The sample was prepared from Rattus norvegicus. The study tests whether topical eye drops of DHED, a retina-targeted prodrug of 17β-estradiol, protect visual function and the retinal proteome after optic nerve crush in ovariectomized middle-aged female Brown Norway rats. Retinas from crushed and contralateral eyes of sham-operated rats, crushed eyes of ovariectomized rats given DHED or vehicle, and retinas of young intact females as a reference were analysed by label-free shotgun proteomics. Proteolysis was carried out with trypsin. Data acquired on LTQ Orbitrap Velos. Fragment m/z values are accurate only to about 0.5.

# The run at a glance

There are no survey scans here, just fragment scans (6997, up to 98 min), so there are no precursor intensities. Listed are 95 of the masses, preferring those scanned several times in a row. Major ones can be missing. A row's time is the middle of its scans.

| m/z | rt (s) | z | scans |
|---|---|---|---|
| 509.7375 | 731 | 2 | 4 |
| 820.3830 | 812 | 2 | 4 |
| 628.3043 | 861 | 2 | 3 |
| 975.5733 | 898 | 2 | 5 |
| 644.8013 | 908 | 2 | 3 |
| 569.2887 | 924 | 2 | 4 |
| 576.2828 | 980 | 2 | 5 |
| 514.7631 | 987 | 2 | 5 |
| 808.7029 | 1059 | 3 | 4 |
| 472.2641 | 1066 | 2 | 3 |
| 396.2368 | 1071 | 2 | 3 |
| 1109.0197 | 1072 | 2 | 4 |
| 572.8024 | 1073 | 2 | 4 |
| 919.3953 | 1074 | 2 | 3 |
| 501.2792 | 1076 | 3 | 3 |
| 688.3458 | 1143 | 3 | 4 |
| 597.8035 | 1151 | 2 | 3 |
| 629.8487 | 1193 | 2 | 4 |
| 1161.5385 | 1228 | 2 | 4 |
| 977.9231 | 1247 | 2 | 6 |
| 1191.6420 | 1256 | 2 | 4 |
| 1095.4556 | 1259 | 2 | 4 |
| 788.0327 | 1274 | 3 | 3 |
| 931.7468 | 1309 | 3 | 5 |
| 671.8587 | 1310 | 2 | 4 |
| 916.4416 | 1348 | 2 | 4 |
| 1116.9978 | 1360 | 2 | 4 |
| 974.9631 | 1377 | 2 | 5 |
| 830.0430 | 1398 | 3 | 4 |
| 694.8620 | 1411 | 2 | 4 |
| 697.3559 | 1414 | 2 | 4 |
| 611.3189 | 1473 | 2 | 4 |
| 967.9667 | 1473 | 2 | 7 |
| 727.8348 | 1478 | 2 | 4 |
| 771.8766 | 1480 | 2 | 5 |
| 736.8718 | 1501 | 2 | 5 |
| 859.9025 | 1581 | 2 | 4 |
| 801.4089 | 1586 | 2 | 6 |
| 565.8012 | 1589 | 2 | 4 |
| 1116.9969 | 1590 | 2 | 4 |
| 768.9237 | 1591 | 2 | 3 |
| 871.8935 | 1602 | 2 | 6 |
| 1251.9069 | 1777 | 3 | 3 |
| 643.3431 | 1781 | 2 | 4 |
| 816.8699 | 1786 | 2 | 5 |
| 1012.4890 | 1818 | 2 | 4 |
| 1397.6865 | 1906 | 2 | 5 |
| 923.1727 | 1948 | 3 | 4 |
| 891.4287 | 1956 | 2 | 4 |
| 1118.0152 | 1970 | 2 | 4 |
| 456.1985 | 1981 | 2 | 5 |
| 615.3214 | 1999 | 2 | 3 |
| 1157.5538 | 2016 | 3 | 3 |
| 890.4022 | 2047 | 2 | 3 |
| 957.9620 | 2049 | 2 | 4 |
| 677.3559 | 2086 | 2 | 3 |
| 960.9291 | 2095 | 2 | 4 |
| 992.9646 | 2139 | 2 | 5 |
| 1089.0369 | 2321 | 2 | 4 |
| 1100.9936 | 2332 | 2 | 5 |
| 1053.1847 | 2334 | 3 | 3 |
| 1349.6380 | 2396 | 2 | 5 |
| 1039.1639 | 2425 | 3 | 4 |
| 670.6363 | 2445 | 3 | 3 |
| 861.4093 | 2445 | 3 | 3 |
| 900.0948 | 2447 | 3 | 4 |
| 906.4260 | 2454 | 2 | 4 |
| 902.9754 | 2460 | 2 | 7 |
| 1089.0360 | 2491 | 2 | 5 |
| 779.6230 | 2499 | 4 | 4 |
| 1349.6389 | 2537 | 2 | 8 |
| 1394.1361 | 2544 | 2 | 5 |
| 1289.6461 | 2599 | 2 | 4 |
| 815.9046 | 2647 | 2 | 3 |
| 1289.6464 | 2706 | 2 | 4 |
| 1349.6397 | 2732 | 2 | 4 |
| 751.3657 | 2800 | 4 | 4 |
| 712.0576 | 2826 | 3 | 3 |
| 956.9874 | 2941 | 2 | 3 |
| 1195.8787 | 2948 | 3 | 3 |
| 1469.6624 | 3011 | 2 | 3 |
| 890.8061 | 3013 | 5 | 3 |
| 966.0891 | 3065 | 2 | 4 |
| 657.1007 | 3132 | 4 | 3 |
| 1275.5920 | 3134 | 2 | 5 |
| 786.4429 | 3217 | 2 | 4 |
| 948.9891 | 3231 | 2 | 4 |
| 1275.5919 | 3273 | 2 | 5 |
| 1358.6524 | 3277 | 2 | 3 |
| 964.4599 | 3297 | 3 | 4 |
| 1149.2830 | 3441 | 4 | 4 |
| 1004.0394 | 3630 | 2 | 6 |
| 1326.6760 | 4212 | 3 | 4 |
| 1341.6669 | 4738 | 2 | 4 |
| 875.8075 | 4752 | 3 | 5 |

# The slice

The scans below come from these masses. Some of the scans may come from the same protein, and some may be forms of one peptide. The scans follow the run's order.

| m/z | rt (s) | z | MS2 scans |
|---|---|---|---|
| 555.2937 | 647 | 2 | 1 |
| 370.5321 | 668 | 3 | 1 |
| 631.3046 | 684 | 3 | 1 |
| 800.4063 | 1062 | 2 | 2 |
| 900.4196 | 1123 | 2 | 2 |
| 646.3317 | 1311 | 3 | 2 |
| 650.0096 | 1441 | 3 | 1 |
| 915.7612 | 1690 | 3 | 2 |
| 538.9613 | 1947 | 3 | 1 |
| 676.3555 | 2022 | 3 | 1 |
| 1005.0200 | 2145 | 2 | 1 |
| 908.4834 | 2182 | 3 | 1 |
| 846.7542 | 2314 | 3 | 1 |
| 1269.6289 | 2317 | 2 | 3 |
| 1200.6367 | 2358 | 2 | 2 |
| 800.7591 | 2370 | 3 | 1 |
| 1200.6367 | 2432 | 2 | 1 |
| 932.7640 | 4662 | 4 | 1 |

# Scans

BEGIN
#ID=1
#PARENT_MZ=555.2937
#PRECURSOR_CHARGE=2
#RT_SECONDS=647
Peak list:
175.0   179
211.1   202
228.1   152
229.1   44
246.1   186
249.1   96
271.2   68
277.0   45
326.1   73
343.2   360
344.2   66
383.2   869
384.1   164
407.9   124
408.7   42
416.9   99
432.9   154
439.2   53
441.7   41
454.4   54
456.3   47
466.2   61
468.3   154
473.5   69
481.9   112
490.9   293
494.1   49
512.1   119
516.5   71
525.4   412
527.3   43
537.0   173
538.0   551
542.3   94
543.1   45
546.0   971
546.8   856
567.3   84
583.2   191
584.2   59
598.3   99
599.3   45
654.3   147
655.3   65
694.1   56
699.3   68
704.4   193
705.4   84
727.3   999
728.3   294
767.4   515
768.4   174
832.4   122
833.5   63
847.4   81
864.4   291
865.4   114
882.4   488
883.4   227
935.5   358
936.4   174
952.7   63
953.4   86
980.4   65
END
Peptide matches:
#1 ARDLAAEHAR, 99%
From: Filensin (Bfsp1, Q02435)
Marked peaks:
m/z 175.0: y1+
m/z 211.1: b2-NH3+
m/z 228.1: b2+
m/z 246.1: y2+
m/z 326.1: b3-NH3+
m/z 343.2: b3+
m/z 383.2: y3+
m/z 384.1: y3+ M+1
m/z 432.9: b8++ or y8-H2O++
m/z 439.2: b4-NH3+
m/z 441.7: y8++
m/z 456.3: b4+
m/z 468.3: b9++
m/z 494.1: y4-H2O+
m/z 512.1: y4+
m/z 527.3: b5+
m/z 546.0: prec-H2O++
m/z 583.2: y5+
m/z 584.2: y5+ M+1
m/z 598.3: b6+
m/z 599.3: b6+ M+1
m/z 654.3: y6+
m/z 655.3: y6+ M+1
m/z 699.3: a7+
m/z 727.3: b7+
m/z 728.3: b7+ M+1
m/z 767.4: y7+
m/z 768.4: y7+ M+1
m/z 847.4: b8-NH3+
m/z 864.4: b8+
m/z 882.4: y8+
m/z 883.4: y8+ M+1
m/z 935.5: b9+
m/z 936.4: b9+ M+1

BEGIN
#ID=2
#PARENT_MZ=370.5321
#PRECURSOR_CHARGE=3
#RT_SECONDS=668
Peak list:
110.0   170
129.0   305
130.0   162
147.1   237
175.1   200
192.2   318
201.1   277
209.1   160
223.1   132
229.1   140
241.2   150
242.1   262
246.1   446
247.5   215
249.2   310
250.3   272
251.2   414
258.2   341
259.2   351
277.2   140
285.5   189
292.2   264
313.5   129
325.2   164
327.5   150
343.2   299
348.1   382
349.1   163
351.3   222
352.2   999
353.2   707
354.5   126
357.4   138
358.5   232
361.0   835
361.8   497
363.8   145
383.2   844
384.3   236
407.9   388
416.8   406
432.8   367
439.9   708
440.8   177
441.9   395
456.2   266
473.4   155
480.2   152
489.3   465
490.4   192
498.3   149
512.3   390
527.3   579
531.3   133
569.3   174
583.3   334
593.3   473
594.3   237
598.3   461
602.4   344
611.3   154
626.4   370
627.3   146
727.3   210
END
The same neutral mass as scan 1, in a different charge state and at about the same time. Shared peaks include that scan's b6+, b7+, y1+, y2+, y3+, y4+, y5+ and y8++.
Peptide matches:
#1 ARDLAAEHAR, 99%
From: Filensin (Bfsp1, Q02435)
Marked peaks:
m/z 110.0: imm(H)
m/z 175.1: y1+
m/z 229.1: y2-NH3+ or b4++
m/z 246.1: y2+
m/z 292.2: y5++
m/z 325.2: b3-H2O+
m/z 343.2: b3+
m/z 383.2: y3+
m/z 432.8: b8++
m/z 441.9: y8++
m/z 456.2: b4+
m/z 512.3: y4+
m/z 527.3: b5+
m/z 583.3: y5+
m/z 598.3: b6+
m/z 727.3: b7+

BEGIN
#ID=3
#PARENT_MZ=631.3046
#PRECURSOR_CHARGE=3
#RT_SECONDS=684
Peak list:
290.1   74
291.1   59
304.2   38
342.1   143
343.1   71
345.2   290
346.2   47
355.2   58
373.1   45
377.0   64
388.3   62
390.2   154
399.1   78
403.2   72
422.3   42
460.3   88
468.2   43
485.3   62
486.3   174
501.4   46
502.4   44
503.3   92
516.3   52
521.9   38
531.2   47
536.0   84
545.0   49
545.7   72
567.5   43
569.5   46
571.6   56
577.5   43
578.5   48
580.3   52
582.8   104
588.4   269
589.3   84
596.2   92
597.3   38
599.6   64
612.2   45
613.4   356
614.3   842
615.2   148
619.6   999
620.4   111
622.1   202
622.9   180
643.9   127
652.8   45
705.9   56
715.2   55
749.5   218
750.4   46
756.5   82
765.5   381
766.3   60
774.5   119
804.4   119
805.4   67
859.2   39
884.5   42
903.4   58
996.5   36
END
Peptide matches:
#1 EGAHSNHQQVTDKN(deam)GIR, 98%
From: Filensin (Bfsp1, Q02435)
Marked peaks:
m/z 345.2: y3+
m/z 460.3: y4+
m/z 486.3: b9-H2O++
m/z 516.3: y9++
m/z 536.0: b10-H2O++ or b15+++
m/z 580.3: y10++
m/z 588.4: y5+
m/z 589.3: y5+ M+1
m/z 596.2: b6+
m/z 597.3: b6+ M+1
m/z 643.9: b12-H2O++
m/z 652.8: b12++
m/z 705.9: y12++
m/z 749.5: y13++
m/z 765.5: b14-H2O++
m/z 774.5: b14++
m/z 804.4: y7+
m/z 805.4: y7+ M+1
m/z 903.4: y8+

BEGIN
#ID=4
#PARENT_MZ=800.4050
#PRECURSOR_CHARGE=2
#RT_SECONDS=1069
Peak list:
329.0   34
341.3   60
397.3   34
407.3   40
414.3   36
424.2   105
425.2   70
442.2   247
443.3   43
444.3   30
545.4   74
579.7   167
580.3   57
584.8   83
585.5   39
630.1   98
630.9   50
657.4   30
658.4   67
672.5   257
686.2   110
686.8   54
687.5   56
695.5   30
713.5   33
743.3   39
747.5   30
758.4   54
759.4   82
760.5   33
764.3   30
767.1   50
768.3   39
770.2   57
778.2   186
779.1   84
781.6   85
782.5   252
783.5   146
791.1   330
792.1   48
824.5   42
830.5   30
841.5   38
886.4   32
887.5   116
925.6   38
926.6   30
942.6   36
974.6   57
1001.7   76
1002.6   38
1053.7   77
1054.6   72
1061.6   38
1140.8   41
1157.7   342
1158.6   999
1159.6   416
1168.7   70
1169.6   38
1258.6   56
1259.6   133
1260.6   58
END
Peptide matches:
#1 LNITPSSGATGNN(deam)AGPK, 55%
#2 LNITPSSGATGN(deam)NAGPK, 40%
The site of the modification is ambiguous.
From: Protein NDRG1 (Ndrg1, Q6JE36)
Marked peaks for the first candidate:
m/z 341.3: b3+
m/z 414.3: a4+
m/z 424.2: b4-H2O+
m/z 442.2: b4+
m/z 443.3: b4+ M+1
m/z 579.7: y13++
m/z 630.1: y14++
m/z 658.4: y7+
m/z 695.5: b7-H2O+
m/z 713.5: b7+
m/z 759.4: y8+
m/z 760.5: y8+ M+1
m/z 791.1: prec-H2O++
m/z 824.5: b9-NH3+
m/z 830.5: y9+
m/z 841.5: b9+
m/z 887.5: y10+
m/z 942.6: b10+
m/z 974.6: y11+
m/z 1061.6: y12+
m/z 1158.6: y13+
m/z 1159.6: y13+ M+1
m/z 1259.6: y14+
m/z 1260.6: y14+ M+1

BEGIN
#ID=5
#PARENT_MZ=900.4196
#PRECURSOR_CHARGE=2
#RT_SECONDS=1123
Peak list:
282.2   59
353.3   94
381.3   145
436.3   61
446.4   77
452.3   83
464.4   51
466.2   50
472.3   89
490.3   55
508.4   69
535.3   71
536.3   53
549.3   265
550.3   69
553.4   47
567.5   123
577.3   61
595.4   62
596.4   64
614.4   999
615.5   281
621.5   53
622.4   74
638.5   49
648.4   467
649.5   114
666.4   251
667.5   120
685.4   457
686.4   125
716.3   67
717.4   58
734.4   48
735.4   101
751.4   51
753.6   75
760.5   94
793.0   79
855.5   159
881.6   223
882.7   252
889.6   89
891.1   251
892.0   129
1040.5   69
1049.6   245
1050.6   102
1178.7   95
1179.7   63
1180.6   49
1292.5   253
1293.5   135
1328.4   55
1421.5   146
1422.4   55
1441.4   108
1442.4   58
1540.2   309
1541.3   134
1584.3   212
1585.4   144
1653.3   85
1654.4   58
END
Peptide matches:
#1 SKYENEC(cam)EC(cam)QLVLK, 99%
From: Filensin (Bfsp1, Q02435)
Marked peaks:
m/z 436.3: y7-H2O++
m/z 472.3: y4+
m/z 490.3: b4-H2O+
m/z 508.4: b4+
m/z 622.4: b5+
m/z 734.4: b6-NH3+
m/z 751.4: b6+
m/z 760.5: y6+
m/z 793.0: y12++
m/z 889.6: y7+
m/z 1040.5: b8+
m/z 1049.6: y8+
m/z 1050.6: y8+ M+1
m/z 1178.7: y9+
m/z 1179.7: y9+ M+1
m/z 1292.5: y10+
m/z 1293.5: y10+ M+1
m/z 1328.4: b10+
m/z 1421.5: y11+
m/z 1422.4: y11+ M+1
m/z 1441.4: b11+
m/z 1442.4: b11+ M+1
m/z 1540.2: b12+
m/z 1541.3: b12+ M+1

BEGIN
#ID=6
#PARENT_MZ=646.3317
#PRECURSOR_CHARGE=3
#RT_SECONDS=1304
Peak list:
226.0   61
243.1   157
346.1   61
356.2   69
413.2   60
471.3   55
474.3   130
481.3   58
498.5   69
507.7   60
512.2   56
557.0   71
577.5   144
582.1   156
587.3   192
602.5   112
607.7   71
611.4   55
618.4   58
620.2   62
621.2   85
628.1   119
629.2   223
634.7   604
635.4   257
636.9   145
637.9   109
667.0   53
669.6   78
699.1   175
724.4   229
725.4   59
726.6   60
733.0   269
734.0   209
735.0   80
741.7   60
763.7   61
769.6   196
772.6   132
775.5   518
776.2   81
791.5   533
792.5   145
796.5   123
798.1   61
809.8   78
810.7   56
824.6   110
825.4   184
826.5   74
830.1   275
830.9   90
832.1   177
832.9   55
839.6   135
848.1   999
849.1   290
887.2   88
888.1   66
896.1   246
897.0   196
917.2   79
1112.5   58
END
Peptide matches:
#1 NQLDEGREAVTHLQAQK, 99%
From: Filensin (Bfsp1, Q02435)
Marked peaks:
m/z 226.0: b2-NH3+
m/z 243.1: b2+
m/z 346.1: y3+
m/z 356.2: b3+
m/z 413.2: y7++
m/z 471.3: b4+
m/z 474.3: y4+
m/z 557.0: b10++
m/z 587.3: y5+
m/z 629.2: a6+
m/z 667.0: b12-H2O++
m/z 669.6: y12++
m/z 724.4: y6+
m/z 725.4: y6+ M+1
m/z 791.5: y14++
m/z 796.5: b14++
m/z 825.4: y7+
m/z 826.5: y7+ M+1
m/z 832.1: b15++
m/z 848.1: y15++
m/z 887.2: b16-H2O++
m/z 896.1: b16++
m/z 1112.5: b10+

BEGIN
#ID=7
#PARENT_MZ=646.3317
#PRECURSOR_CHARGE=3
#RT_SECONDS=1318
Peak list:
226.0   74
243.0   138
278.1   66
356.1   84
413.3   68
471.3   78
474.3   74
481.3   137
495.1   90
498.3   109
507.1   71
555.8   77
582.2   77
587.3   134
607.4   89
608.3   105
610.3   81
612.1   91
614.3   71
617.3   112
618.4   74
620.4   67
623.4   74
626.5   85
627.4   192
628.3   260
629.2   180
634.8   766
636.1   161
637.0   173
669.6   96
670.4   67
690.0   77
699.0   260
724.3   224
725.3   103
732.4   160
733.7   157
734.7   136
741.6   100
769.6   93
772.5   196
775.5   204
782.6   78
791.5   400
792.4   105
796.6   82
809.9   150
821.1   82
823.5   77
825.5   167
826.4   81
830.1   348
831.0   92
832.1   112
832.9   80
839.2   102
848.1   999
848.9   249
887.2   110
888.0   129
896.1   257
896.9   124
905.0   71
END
Same precursor as scan 6 and at about the same time. Shared peaks include that scan's y4+, y5+, y6+, y7+, y7++, y12++, y14++ and y15++.
Peptide matches:
#1 NQLDEGREAVTHLQAQK, 99%
From: Filensin (Bfsp1, Q02435)
Marked peaks:
m/z 226.0: b2-NH3+
m/z 243.0: b2+
m/z 356.1: b3+
m/z 413.3: y7++
m/z 471.3: b4+
m/z 474.3: y4+
m/z 498.3: y9++ or b9-H2O++
m/z 507.1: b9++
m/z 582.2: b5-H2O+
m/z 587.3: y5+
m/z 607.4: b11++
m/z 669.6: y12++
m/z 724.3: y6+
m/z 725.3: y6+ M+1
m/z 732.4: b13++
m/z 733.7: y13++
m/z 791.5: y14++
m/z 796.6: b14++
m/z 825.5: y7+
m/z 826.4: y7+ M+1
m/z 832.1: b15++
m/z 848.1: y15++
m/z 896.1: b16++

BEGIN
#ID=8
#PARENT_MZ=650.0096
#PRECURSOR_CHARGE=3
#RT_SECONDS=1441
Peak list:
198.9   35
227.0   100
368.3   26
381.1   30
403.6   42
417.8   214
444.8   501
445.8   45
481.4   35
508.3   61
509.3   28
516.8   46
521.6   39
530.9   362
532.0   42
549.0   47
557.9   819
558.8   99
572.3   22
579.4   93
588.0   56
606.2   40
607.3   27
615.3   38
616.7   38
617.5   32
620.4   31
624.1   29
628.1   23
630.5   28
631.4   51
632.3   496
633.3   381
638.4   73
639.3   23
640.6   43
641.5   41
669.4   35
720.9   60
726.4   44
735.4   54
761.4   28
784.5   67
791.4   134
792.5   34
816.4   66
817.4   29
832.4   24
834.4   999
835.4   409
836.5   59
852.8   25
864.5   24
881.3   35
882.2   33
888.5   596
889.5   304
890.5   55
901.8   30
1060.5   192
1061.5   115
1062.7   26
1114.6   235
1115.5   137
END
Peptide matches:
#1 VSGHKEPVPEPPADLFTK, 99%
From: Filensin (Bfsp1, Q02435)
Marked peaks:
m/z 381.1: b4+
m/z 417.8: b8++
m/z 444.8: y8++
m/z 508.3: y4+
m/z 530.9: b10++
m/z 557.9: y10++
m/z 579.4: b11++
m/z 620.4: b6-H2O+
m/z 638.4: b6+
m/z 639.3: b6+ M+1
m/z 735.4: b7+
m/z 784.5: y14++
m/z 791.4: y7+
m/z 792.5: y7+ M+1
m/z 816.4: b8-H2O+
m/z 834.4: b8+
m/z 835.4: b8+ M+1
m/z 888.5: y8+
m/z 889.5: y8+ M+1
m/z 1060.5: b10+
m/z 1061.5: b10+ M+1
m/z 1114.6: y10+
m/z 1115.5: y10+ M+1

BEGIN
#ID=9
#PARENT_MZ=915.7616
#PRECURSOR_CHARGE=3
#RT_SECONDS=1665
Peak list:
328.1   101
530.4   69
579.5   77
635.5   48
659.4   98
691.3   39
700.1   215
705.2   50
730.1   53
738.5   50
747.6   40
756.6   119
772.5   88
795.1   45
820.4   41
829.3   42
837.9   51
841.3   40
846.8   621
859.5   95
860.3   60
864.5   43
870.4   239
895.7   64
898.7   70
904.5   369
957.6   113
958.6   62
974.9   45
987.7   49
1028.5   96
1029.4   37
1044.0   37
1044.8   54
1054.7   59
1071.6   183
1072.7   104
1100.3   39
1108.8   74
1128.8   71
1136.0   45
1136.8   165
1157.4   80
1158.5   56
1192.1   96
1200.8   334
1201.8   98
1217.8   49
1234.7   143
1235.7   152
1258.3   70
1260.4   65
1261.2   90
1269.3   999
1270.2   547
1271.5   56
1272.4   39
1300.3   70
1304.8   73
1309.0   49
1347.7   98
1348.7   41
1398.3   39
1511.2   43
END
Peptide matches:
#1 HAHEC(cam)YDDEIQLYNGQIENLRK, 99%
From: Filensin (Bfsp1, Q02435)
Marked peaks:
m/z 328.1: b3-H2O+
m/z 530.4: y4+
m/z 659.4: y5+
m/z 700.1: b11++
m/z 738.5: y12++
m/z 756.6: b12++
m/z 772.5: y6+
m/z 837.9: b13++
m/z 846.8: y20+++
m/z 859.5: y14++
m/z 870.4: y21+++
m/z 957.6: y8+
m/z 958.6: y8+ M+1
m/z 1028.5: b8+
m/z 1029.4: b8+ M+1
m/z 1044.0: b17++
m/z 1071.6: y9+
m/z 1072.7: y9+ M+1
m/z 1136.0: y18++
m/z 1157.4: b9+
m/z 1158.5: b9+ M+1
m/z 1200.8: y19++
m/z 1234.7: y10+
m/z 1269.3: y20++
m/z 1300.3: b21++
m/z 1304.8: y21++
m/z 1347.7: y11+
m/z 1348.7: y11+ M+1

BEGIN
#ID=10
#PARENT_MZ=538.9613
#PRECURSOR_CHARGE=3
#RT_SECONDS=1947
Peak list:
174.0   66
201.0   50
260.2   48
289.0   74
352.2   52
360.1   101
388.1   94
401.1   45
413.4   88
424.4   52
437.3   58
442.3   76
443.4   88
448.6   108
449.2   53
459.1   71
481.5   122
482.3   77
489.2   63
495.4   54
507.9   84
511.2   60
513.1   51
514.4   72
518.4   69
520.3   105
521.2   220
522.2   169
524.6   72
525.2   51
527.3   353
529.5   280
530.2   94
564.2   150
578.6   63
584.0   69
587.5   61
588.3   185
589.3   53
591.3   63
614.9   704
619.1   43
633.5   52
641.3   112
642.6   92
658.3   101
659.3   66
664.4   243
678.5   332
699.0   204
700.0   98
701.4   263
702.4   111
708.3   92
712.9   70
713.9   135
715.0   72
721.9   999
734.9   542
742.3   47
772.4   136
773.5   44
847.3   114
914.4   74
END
Peptide matches:
#1 AELQAQTTALEQAIK, 99%
From: Filensin (Bfsp1, Q02435)
Marked peaks:
m/z 201.0: b2+
m/z 260.2: y2+
m/z 413.4: b8-H2O++
m/z 437.3: y8++
m/z 513.1: b5+
m/z 514.4: b10++
m/z 587.5: y11++
m/z 588.3: y5+
m/z 589.3: y5+ M+1
m/z 641.3: b6+
m/z 678.5: b13++
m/z 699.0: y13-H2O++
m/z 701.4: y6+
m/z 702.4: y6+ M+1
m/z 708.3: y13++
m/z 734.9: b14++
m/z 742.3: b7+
m/z 772.4: y7+ or y14++
m/z 914.4: b9+

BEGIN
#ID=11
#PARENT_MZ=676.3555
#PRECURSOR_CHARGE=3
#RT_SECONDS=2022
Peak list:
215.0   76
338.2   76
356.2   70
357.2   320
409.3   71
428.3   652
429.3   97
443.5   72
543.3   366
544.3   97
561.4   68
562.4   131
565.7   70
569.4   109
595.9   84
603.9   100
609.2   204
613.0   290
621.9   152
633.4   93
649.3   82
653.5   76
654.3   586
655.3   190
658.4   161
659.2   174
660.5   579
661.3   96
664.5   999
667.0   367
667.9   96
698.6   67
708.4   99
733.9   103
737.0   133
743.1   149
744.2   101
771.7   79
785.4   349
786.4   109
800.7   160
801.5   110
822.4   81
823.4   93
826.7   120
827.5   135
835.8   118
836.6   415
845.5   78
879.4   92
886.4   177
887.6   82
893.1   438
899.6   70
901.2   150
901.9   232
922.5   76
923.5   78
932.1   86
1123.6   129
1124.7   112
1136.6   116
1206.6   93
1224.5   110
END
Peptide matches:
#1 EIIAQDKVDETLEDAPLK, 99%
From: Filensin (Bfsp1, Q02435)
Marked peaks:
m/z 215.0: a2+
m/z 338.2: b3-H2O+
m/z 356.2: b3+
m/z 357.2: y3+
m/z 409.3: b4-H2O+
m/z 428.3: y4+
m/z 429.3: y4+ M+1
m/z 543.3: y5+
m/z 544.3: y5+ M+1
m/z 562.4: b10-H2O++
m/z 565.7: y10++
m/z 595.9: y16+++
m/z 613.0: b11-H2O++
m/z 621.9: b11++
m/z 633.4: y17+++
m/z 654.3: y6-H2O+
m/z 733.9: b13-H2O++
m/z 737.0: y13++
m/z 743.1: b13++
m/z 785.4: y7+
m/z 786.4: y7+ M+1
m/z 800.7: b14++ or y14++
m/z 835.8: b15++
m/z 836.6: y15++
m/z 879.4: b8-H2O+
m/z 886.4: y8+
m/z 887.6: y8+ M+1
m/z 893.1: y16++
m/z 932.1: b17-H2O++

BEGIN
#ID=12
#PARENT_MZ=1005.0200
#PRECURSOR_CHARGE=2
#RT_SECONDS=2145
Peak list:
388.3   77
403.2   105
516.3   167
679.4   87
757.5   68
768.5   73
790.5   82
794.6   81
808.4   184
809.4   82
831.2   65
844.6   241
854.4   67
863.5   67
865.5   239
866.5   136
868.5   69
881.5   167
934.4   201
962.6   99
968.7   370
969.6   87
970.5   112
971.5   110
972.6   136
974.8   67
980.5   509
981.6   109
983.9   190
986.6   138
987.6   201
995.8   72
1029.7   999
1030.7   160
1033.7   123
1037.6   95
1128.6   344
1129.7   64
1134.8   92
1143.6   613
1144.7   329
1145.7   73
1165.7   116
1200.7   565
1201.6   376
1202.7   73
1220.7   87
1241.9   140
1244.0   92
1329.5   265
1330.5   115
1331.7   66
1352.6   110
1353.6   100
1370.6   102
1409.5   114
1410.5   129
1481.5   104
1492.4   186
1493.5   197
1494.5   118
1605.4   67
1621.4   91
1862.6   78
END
Peptide matches:
#1 SPYYQELVGQSQLQLQK, 99%
From: Interphotoreceptor matrix proteoglycan 1 (Impg1, Q9ET62)
Marked peaks:
m/z 388.3: y3+
m/z 516.3: y4+
m/z 757.5: y6+
m/z 768.5: b6+
m/z 844.6: y7+
m/z 863.5: b7-H2O+
m/z 881.5: b7+
m/z 962.6: b8-H2O+
m/z 972.6: y8+
m/z 980.5: b8+
m/z 981.6: b8+ M+1
m/z 1029.7: y9+
m/z 1030.7: y9+ M+1
m/z 1037.6: b9+
m/z 1128.6: y10+
m/z 1129.7: y10+ M+1
m/z 1165.7: b10+
m/z 1241.9: y11+

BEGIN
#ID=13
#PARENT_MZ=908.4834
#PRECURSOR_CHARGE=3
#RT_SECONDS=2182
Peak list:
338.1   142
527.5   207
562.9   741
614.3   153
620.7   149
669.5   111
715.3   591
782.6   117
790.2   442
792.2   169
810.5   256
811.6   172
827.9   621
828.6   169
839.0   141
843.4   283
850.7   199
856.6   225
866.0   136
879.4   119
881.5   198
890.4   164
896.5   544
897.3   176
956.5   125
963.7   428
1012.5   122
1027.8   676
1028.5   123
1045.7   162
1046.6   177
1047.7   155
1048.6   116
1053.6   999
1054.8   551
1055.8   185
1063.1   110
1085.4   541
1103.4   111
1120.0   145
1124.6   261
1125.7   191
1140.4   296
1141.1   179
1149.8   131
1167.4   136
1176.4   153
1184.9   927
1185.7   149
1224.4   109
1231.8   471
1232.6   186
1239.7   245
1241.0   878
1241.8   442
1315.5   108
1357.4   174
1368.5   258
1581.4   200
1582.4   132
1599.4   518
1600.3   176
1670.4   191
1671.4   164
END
Against scan 11, the neutral mass is about 696.38 Da heavier. Moved by the same mass, divided by the ion's charge: scan 11's y3+ to 1053.6 (y9+ here), y4+ to 1124.6 (y10+ here), y5+ to 1239.7 (y11+ here), y13++ to 1085.4 (y19++ here), y15++ to 1184.9 (y21++ here).
Peptide matches:
#1 EIIAQDKVDETLEDAPLKTLQEPK, 99%
From: Filensin (Bfsp1, Q02435)
Marked peaks:
m/z 338.1: b3-H2O+
m/z 527.5: y9++
m/z 562.9: y10++
m/z 614.3: y5+
m/z 669.5: b12-H2O++
m/z 715.3: y6+
m/z 790.2: y21+++
m/z 792.2: y14++
m/z 827.9: y22+++
m/z 843.4: y7+
m/z 856.6: y15++
m/z 879.4: b8-H2O+
m/z 956.5: y8+
m/z 963.7: y17++
m/z 1012.5: b9+
m/z 1027.8: y18++
m/z 1046.6: b19-H2O++
m/z 1053.6: y9+
m/z 1054.8: y9+ M+1
m/z 1085.4: y19++
m/z 1124.6: y10+
m/z 1125.7: y10+ M+1
m/z 1176.4: b21++
m/z 1184.9: y21++
m/z 1231.8: b22-H2O++
m/z 1239.7: y11+
m/z 1241.0: b22++ or y22++
m/z 1368.5: y12+

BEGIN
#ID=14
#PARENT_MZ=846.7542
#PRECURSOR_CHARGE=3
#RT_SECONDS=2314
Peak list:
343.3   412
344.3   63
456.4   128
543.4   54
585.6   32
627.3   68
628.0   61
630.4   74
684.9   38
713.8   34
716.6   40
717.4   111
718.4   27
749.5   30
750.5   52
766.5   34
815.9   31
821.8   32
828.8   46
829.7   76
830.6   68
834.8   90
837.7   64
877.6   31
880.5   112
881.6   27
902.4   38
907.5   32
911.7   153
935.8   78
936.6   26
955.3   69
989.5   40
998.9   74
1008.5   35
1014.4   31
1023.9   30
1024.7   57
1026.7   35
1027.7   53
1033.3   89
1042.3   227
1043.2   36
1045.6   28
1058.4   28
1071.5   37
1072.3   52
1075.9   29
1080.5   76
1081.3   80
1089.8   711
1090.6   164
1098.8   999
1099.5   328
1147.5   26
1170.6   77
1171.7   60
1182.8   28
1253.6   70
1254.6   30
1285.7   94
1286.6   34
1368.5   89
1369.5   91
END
Peptide matches:
#1 HILVTGESSFVDPEFYSSSIPAR, 99%
From: Filensin (Bfsp1, Q02435)
Marked peaks:
m/z 343.3: y3+
m/z 456.4: y4+
m/z 543.4: y5+
m/z 627.3: y11++
m/z 630.4: y6+
m/z 684.9: y12++
m/z 717.4: y7+
m/z 718.4: y7+ M+1
m/z 750.5: b7+
m/z 880.5: y8+
m/z 881.6: y8+ M+1
m/z 911.7: b16++
m/z 1033.3: b19-H2O++
m/z 1042.3: b19++
m/z 1089.8: b20-H2O++
m/z 1098.8: b20++
m/z 1170.6: b11+
m/z 1171.7: b11+ M+1
m/z 1182.8: b22++
m/z 1253.6: y11+
m/z 1254.6: y11+ M+1
m/z 1285.7: b12+
m/z 1286.6: b12+ M+1
m/z 1368.5: y12+
m/z 1369.5: y12+ M+1

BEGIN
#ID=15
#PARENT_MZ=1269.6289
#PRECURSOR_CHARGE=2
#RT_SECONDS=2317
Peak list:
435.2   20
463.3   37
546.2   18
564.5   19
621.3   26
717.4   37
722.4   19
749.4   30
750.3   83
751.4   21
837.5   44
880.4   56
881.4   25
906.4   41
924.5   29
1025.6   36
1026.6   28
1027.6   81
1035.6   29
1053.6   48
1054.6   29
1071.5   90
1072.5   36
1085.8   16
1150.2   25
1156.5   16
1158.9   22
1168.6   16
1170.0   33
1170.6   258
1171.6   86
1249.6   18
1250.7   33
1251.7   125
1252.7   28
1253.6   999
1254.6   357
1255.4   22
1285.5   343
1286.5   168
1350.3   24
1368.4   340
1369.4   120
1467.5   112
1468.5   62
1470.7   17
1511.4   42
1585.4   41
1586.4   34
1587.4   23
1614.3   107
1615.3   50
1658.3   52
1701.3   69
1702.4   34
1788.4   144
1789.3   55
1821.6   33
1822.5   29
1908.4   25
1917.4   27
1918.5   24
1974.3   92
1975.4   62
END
The same neutral mass as scan 14, in a different charge state and at about the same time. The peaks in common include scan 14's b7+, b11+, b12+, y7+, y8+, y11+ and y12+.
Peptide matches:
#1 HILVTGESSFVDPEFYSSSIPAR, 99%
From: Filensin (Bfsp1, Q02435)
Marked peaks:
m/z 435.2: a4+
m/z 463.3: b4+
m/z 546.2: b5-H2O+
m/z 621.3: b6+
m/z 717.4: y7+
m/z 722.4: a7+
m/z 750.3: b7+
m/z 751.4: b7+ M+1
m/z 837.5: b8+
m/z 880.4: y8+
m/z 881.4: y8+ M+1
m/z 906.4: b9-H2O+
m/z 924.5: b9+
m/z 1027.6: y9+
m/z 1053.6: b10-H2O+
m/z 1054.6: b10-H2O+ M+1
m/z 1071.5: b10+
m/z 1072.5: b10+ M+1
m/z 1156.5: y10+
m/z 1170.6: b11+
m/z 1171.6: b11+ M+1
m/z 1253.6: y11+
m/z 1254.6: y11+ M+1
m/z 1285.5: b12+
m/z 1286.5: b12+ M+1
m/z 1368.4: y12+
m/z 1369.4: y12+ M+1
m/z 1467.5: y13+
m/z 1468.5: y13+ M+1

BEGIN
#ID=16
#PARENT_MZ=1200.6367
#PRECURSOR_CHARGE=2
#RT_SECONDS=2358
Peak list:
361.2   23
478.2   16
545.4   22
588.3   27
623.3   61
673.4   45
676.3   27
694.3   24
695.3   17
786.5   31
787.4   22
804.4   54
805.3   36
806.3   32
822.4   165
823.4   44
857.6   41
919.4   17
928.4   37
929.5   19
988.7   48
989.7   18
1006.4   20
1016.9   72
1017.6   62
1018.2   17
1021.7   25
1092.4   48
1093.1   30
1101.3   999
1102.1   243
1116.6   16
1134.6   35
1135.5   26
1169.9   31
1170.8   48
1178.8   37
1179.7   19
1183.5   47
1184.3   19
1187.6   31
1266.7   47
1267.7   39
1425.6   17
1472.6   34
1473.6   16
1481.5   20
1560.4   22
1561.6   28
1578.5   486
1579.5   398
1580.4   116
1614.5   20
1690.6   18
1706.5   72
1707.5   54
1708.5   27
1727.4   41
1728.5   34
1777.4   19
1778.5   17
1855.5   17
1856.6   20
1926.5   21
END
Peptide matches:
#1 AQPAGPTAQPGGTAPGLAALQALGER, 99%
From: Filensin (Bfsp1, Q02435)
Marked peaks:
m/z 361.2: y3+
m/z 545.4: y5+
m/z 623.3: b7+
m/z 673.4: y6+
m/z 676.3: b8-H2O+
m/z 694.3: b8+
m/z 786.5: y7+
m/z 804.4: b9-H2O+
m/z 822.4: b9+
m/z 823.4: b9+ M+1
m/z 857.6: y8+
m/z 919.4: b10+
m/z 928.4: y9+
m/z 929.5: y9+ M+1
m/z 988.7: y21++
m/z 1016.9: y22++
m/z 1101.3: y24++
m/z 1134.6: b13+
m/z 1135.5: b13+ M+1
m/z 1187.6: b14-H2O+
m/z 1266.7: y13+
m/z 1267.7: y13+ M+1
m/z 1472.6: b17+
m/z 1473.6: b17+ M+1
m/z 1578.5: y17+
m/z 1579.5: y17+ M+1

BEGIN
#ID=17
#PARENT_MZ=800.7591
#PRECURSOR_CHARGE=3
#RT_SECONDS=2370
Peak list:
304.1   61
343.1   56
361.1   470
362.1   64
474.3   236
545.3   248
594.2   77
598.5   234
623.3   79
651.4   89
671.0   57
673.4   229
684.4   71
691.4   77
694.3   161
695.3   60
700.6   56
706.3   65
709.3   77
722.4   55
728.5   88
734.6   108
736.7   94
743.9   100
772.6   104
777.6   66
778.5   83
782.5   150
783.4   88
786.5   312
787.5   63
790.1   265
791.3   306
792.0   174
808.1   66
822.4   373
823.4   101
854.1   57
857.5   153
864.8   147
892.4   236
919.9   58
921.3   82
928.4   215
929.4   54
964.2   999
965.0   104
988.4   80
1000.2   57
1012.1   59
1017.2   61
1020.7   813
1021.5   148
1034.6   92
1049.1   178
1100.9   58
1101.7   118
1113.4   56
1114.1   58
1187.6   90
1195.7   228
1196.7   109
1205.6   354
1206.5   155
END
The same neutral mass as scan 16, in a different charge state and at about the same time. Shared peaks include that scan's b8+, b9+, y3+, y5+, y6+, y7+, y8+ and y22++.
Peptide matches:
#1 AQPAGPTAQPGGTAPGLAALQALGER, 99%
From: Filensin (Bfsp1, Q02435)
Marked peaks:
m/z 304.1: y2+
m/z 343.1: y3-H2O+
m/z 361.1: y3+
m/z 362.1: y3+ M+1
m/z 474.3: y4+
m/z 545.3: y5+
m/z 598.5: y12++
m/z 623.3: b7+
m/z 673.4: y6+
m/z 684.4: y14++
m/z 694.3: b8+
m/z 695.3: b8+ M+1
m/z 772.6: b18++
m/z 786.5: y7+
m/z 787.5: y7+ M+1
m/z 790.1: y17++
m/z 808.1: b19++
m/z 822.4: b9+
m/z 823.4: b9+ M+1
m/z 854.1: y18++
m/z 857.5: y8+
m/z 864.8: b20++
m/z 928.4: y9+ or b21++
m/z 964.2: b22++
m/z 1017.2: y22++
m/z 1020.7: b23++
m/z 1049.1: b24++
m/z 1187.6: b14-H2O+
m/z 1195.7: y12+
m/z 1196.7: y12+ M+1
m/z 1205.6: b14+
m/z 1206.5: b14+ M+1

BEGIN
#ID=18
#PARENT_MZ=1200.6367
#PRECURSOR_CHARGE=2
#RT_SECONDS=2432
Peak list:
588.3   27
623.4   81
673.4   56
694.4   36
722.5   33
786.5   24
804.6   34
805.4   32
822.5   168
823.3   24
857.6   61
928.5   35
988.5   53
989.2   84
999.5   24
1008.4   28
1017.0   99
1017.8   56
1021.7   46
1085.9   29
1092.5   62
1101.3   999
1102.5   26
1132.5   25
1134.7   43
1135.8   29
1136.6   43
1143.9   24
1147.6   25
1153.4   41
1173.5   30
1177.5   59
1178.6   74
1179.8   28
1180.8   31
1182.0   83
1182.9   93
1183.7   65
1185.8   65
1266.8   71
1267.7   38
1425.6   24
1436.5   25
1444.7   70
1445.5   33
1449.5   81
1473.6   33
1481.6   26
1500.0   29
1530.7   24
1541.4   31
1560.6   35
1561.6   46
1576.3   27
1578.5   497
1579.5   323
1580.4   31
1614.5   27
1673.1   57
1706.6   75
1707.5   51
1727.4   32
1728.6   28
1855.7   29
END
The same precursor as scan 16. Shared peaks include that scan's y6+, y7+, y8+, y9+, y13+, y17+, y22++ and y24++.
Peptide matches:
#1 AQPAGPTAQPGGTAPGLAALQALGER, 99%
From: Filensin (Bfsp1, Q02435)
Marked peaks:
m/z 623.4: b7+
m/z 673.4: y6+
m/z 694.4: b8+
m/z 786.5: y7+
m/z 804.6: b9-H2O+
m/z 822.5: b9+
m/z 823.3: b9+ M+1
m/z 857.6: y8+
m/z 928.5: y9+
m/z 1017.0: y22++
m/z 1101.3: y24++
m/z 1134.7: b13+
m/z 1135.8: b13+ M+1
m/z 1266.8: y13+
m/z 1267.7: y13+ M+1
m/z 1578.5: y17+
m/z 1579.5: y17+ M+1

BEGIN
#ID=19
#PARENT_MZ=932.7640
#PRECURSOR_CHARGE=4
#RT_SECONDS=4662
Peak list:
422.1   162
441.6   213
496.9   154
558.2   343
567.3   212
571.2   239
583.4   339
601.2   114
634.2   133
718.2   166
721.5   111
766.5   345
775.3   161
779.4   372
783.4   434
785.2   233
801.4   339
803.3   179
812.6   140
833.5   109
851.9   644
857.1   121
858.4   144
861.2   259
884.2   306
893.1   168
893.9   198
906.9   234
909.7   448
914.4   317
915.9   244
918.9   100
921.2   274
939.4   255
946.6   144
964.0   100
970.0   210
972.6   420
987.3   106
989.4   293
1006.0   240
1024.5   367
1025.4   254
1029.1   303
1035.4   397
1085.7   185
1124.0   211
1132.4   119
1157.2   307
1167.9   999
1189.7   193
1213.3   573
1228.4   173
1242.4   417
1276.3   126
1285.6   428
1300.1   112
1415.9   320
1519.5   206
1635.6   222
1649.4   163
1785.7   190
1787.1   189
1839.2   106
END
Peptide matches:
#1 NLLEIQTYITILQQIIQTAPQVSLVTGGMREEK, 90%
From: Filensin (Bfsp1, Q02435)
Marked peaks:
m/z 583.4: b5+
m/z 801.4: y15++
m/z 812.6: b7+
m/z 851.9: y16++
m/z 893.1: b15++
m/z 915.9: y17++
m/z 972.6: y18++
m/z 989.4: y9-NH3+
m/z 1029.1: y19++
m/z 1157.2: y21++
m/z 1167.9: y31+++
m/z 1189.7: b10+
m/z 1285.6: b11-NH3+
m/z 1415.9: b12+

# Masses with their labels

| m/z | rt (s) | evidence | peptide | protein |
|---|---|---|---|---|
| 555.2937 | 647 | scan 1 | ARDLAAEHAR | Bfsp1 |
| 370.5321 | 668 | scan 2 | ARDLAAEHAR | Bfsp1 |
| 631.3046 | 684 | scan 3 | EGAHSNHQQVTDKN(deam)GIR | Bfsp1 |
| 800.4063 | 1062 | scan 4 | LNITPSSGATGNN(deam)AGPK (site uncertain) | Ndrg1 |
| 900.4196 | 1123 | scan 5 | SKYENEC(cam)EC(cam)QLVLK | Bfsp1 |
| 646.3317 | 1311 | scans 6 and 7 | NQLDEGREAVTHLQAQK | Bfsp1 |
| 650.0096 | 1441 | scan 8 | VSGHKEPVPEPPADLFTK | Bfsp1 |
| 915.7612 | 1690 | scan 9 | HAHEC(cam)YDDEIQLYNGQIENLRK | Bfsp1 |
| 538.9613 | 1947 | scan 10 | AELQAQTTALEQAIK | Bfsp1 |
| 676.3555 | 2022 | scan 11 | EIIAQDKVDETLEDAPLK | Bfsp1 |
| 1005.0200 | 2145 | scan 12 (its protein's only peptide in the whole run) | SPYYQELVGQSQLQLQK | Impg1 (rests on one peptide) |
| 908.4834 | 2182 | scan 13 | EIIAQDKVDETLEDAPLKTLQEPK | Bfsp1 |
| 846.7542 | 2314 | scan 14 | HILVTGESSFVDPEFYSSSIPAR | Bfsp1 |
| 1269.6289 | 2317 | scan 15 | HILVTGESSFVDPEFYSSSIPAR | Bfsp1 |
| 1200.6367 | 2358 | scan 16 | AQPAGPTAQPGGTAPGLAALQALGER | Bfsp1 |
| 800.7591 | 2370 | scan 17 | AQPAGPTAQPGGTAPGLAALQALGER | Bfsp1 |
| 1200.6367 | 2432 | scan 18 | AQPAGPTAQPGGTAPGLAALQALGER | Bfsp1 |
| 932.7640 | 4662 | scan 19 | NLLEIQTYITILQQIIQTAPQVSLVTGGMREEK | Bfsp1 |

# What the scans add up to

- Scans 1, 2, 3, 5, 6, 7, 8, 9, 10, 11, 13, 14, 15, 16, 17, 18 and 19: 12 peptides of Filensin (Bfsp1, Q02435). These scans cover residues 18-43, 92-101, 118-131, 172-204, 216-269, 368-391, 445-462, 465-487 and 527-543 of its 617 residues.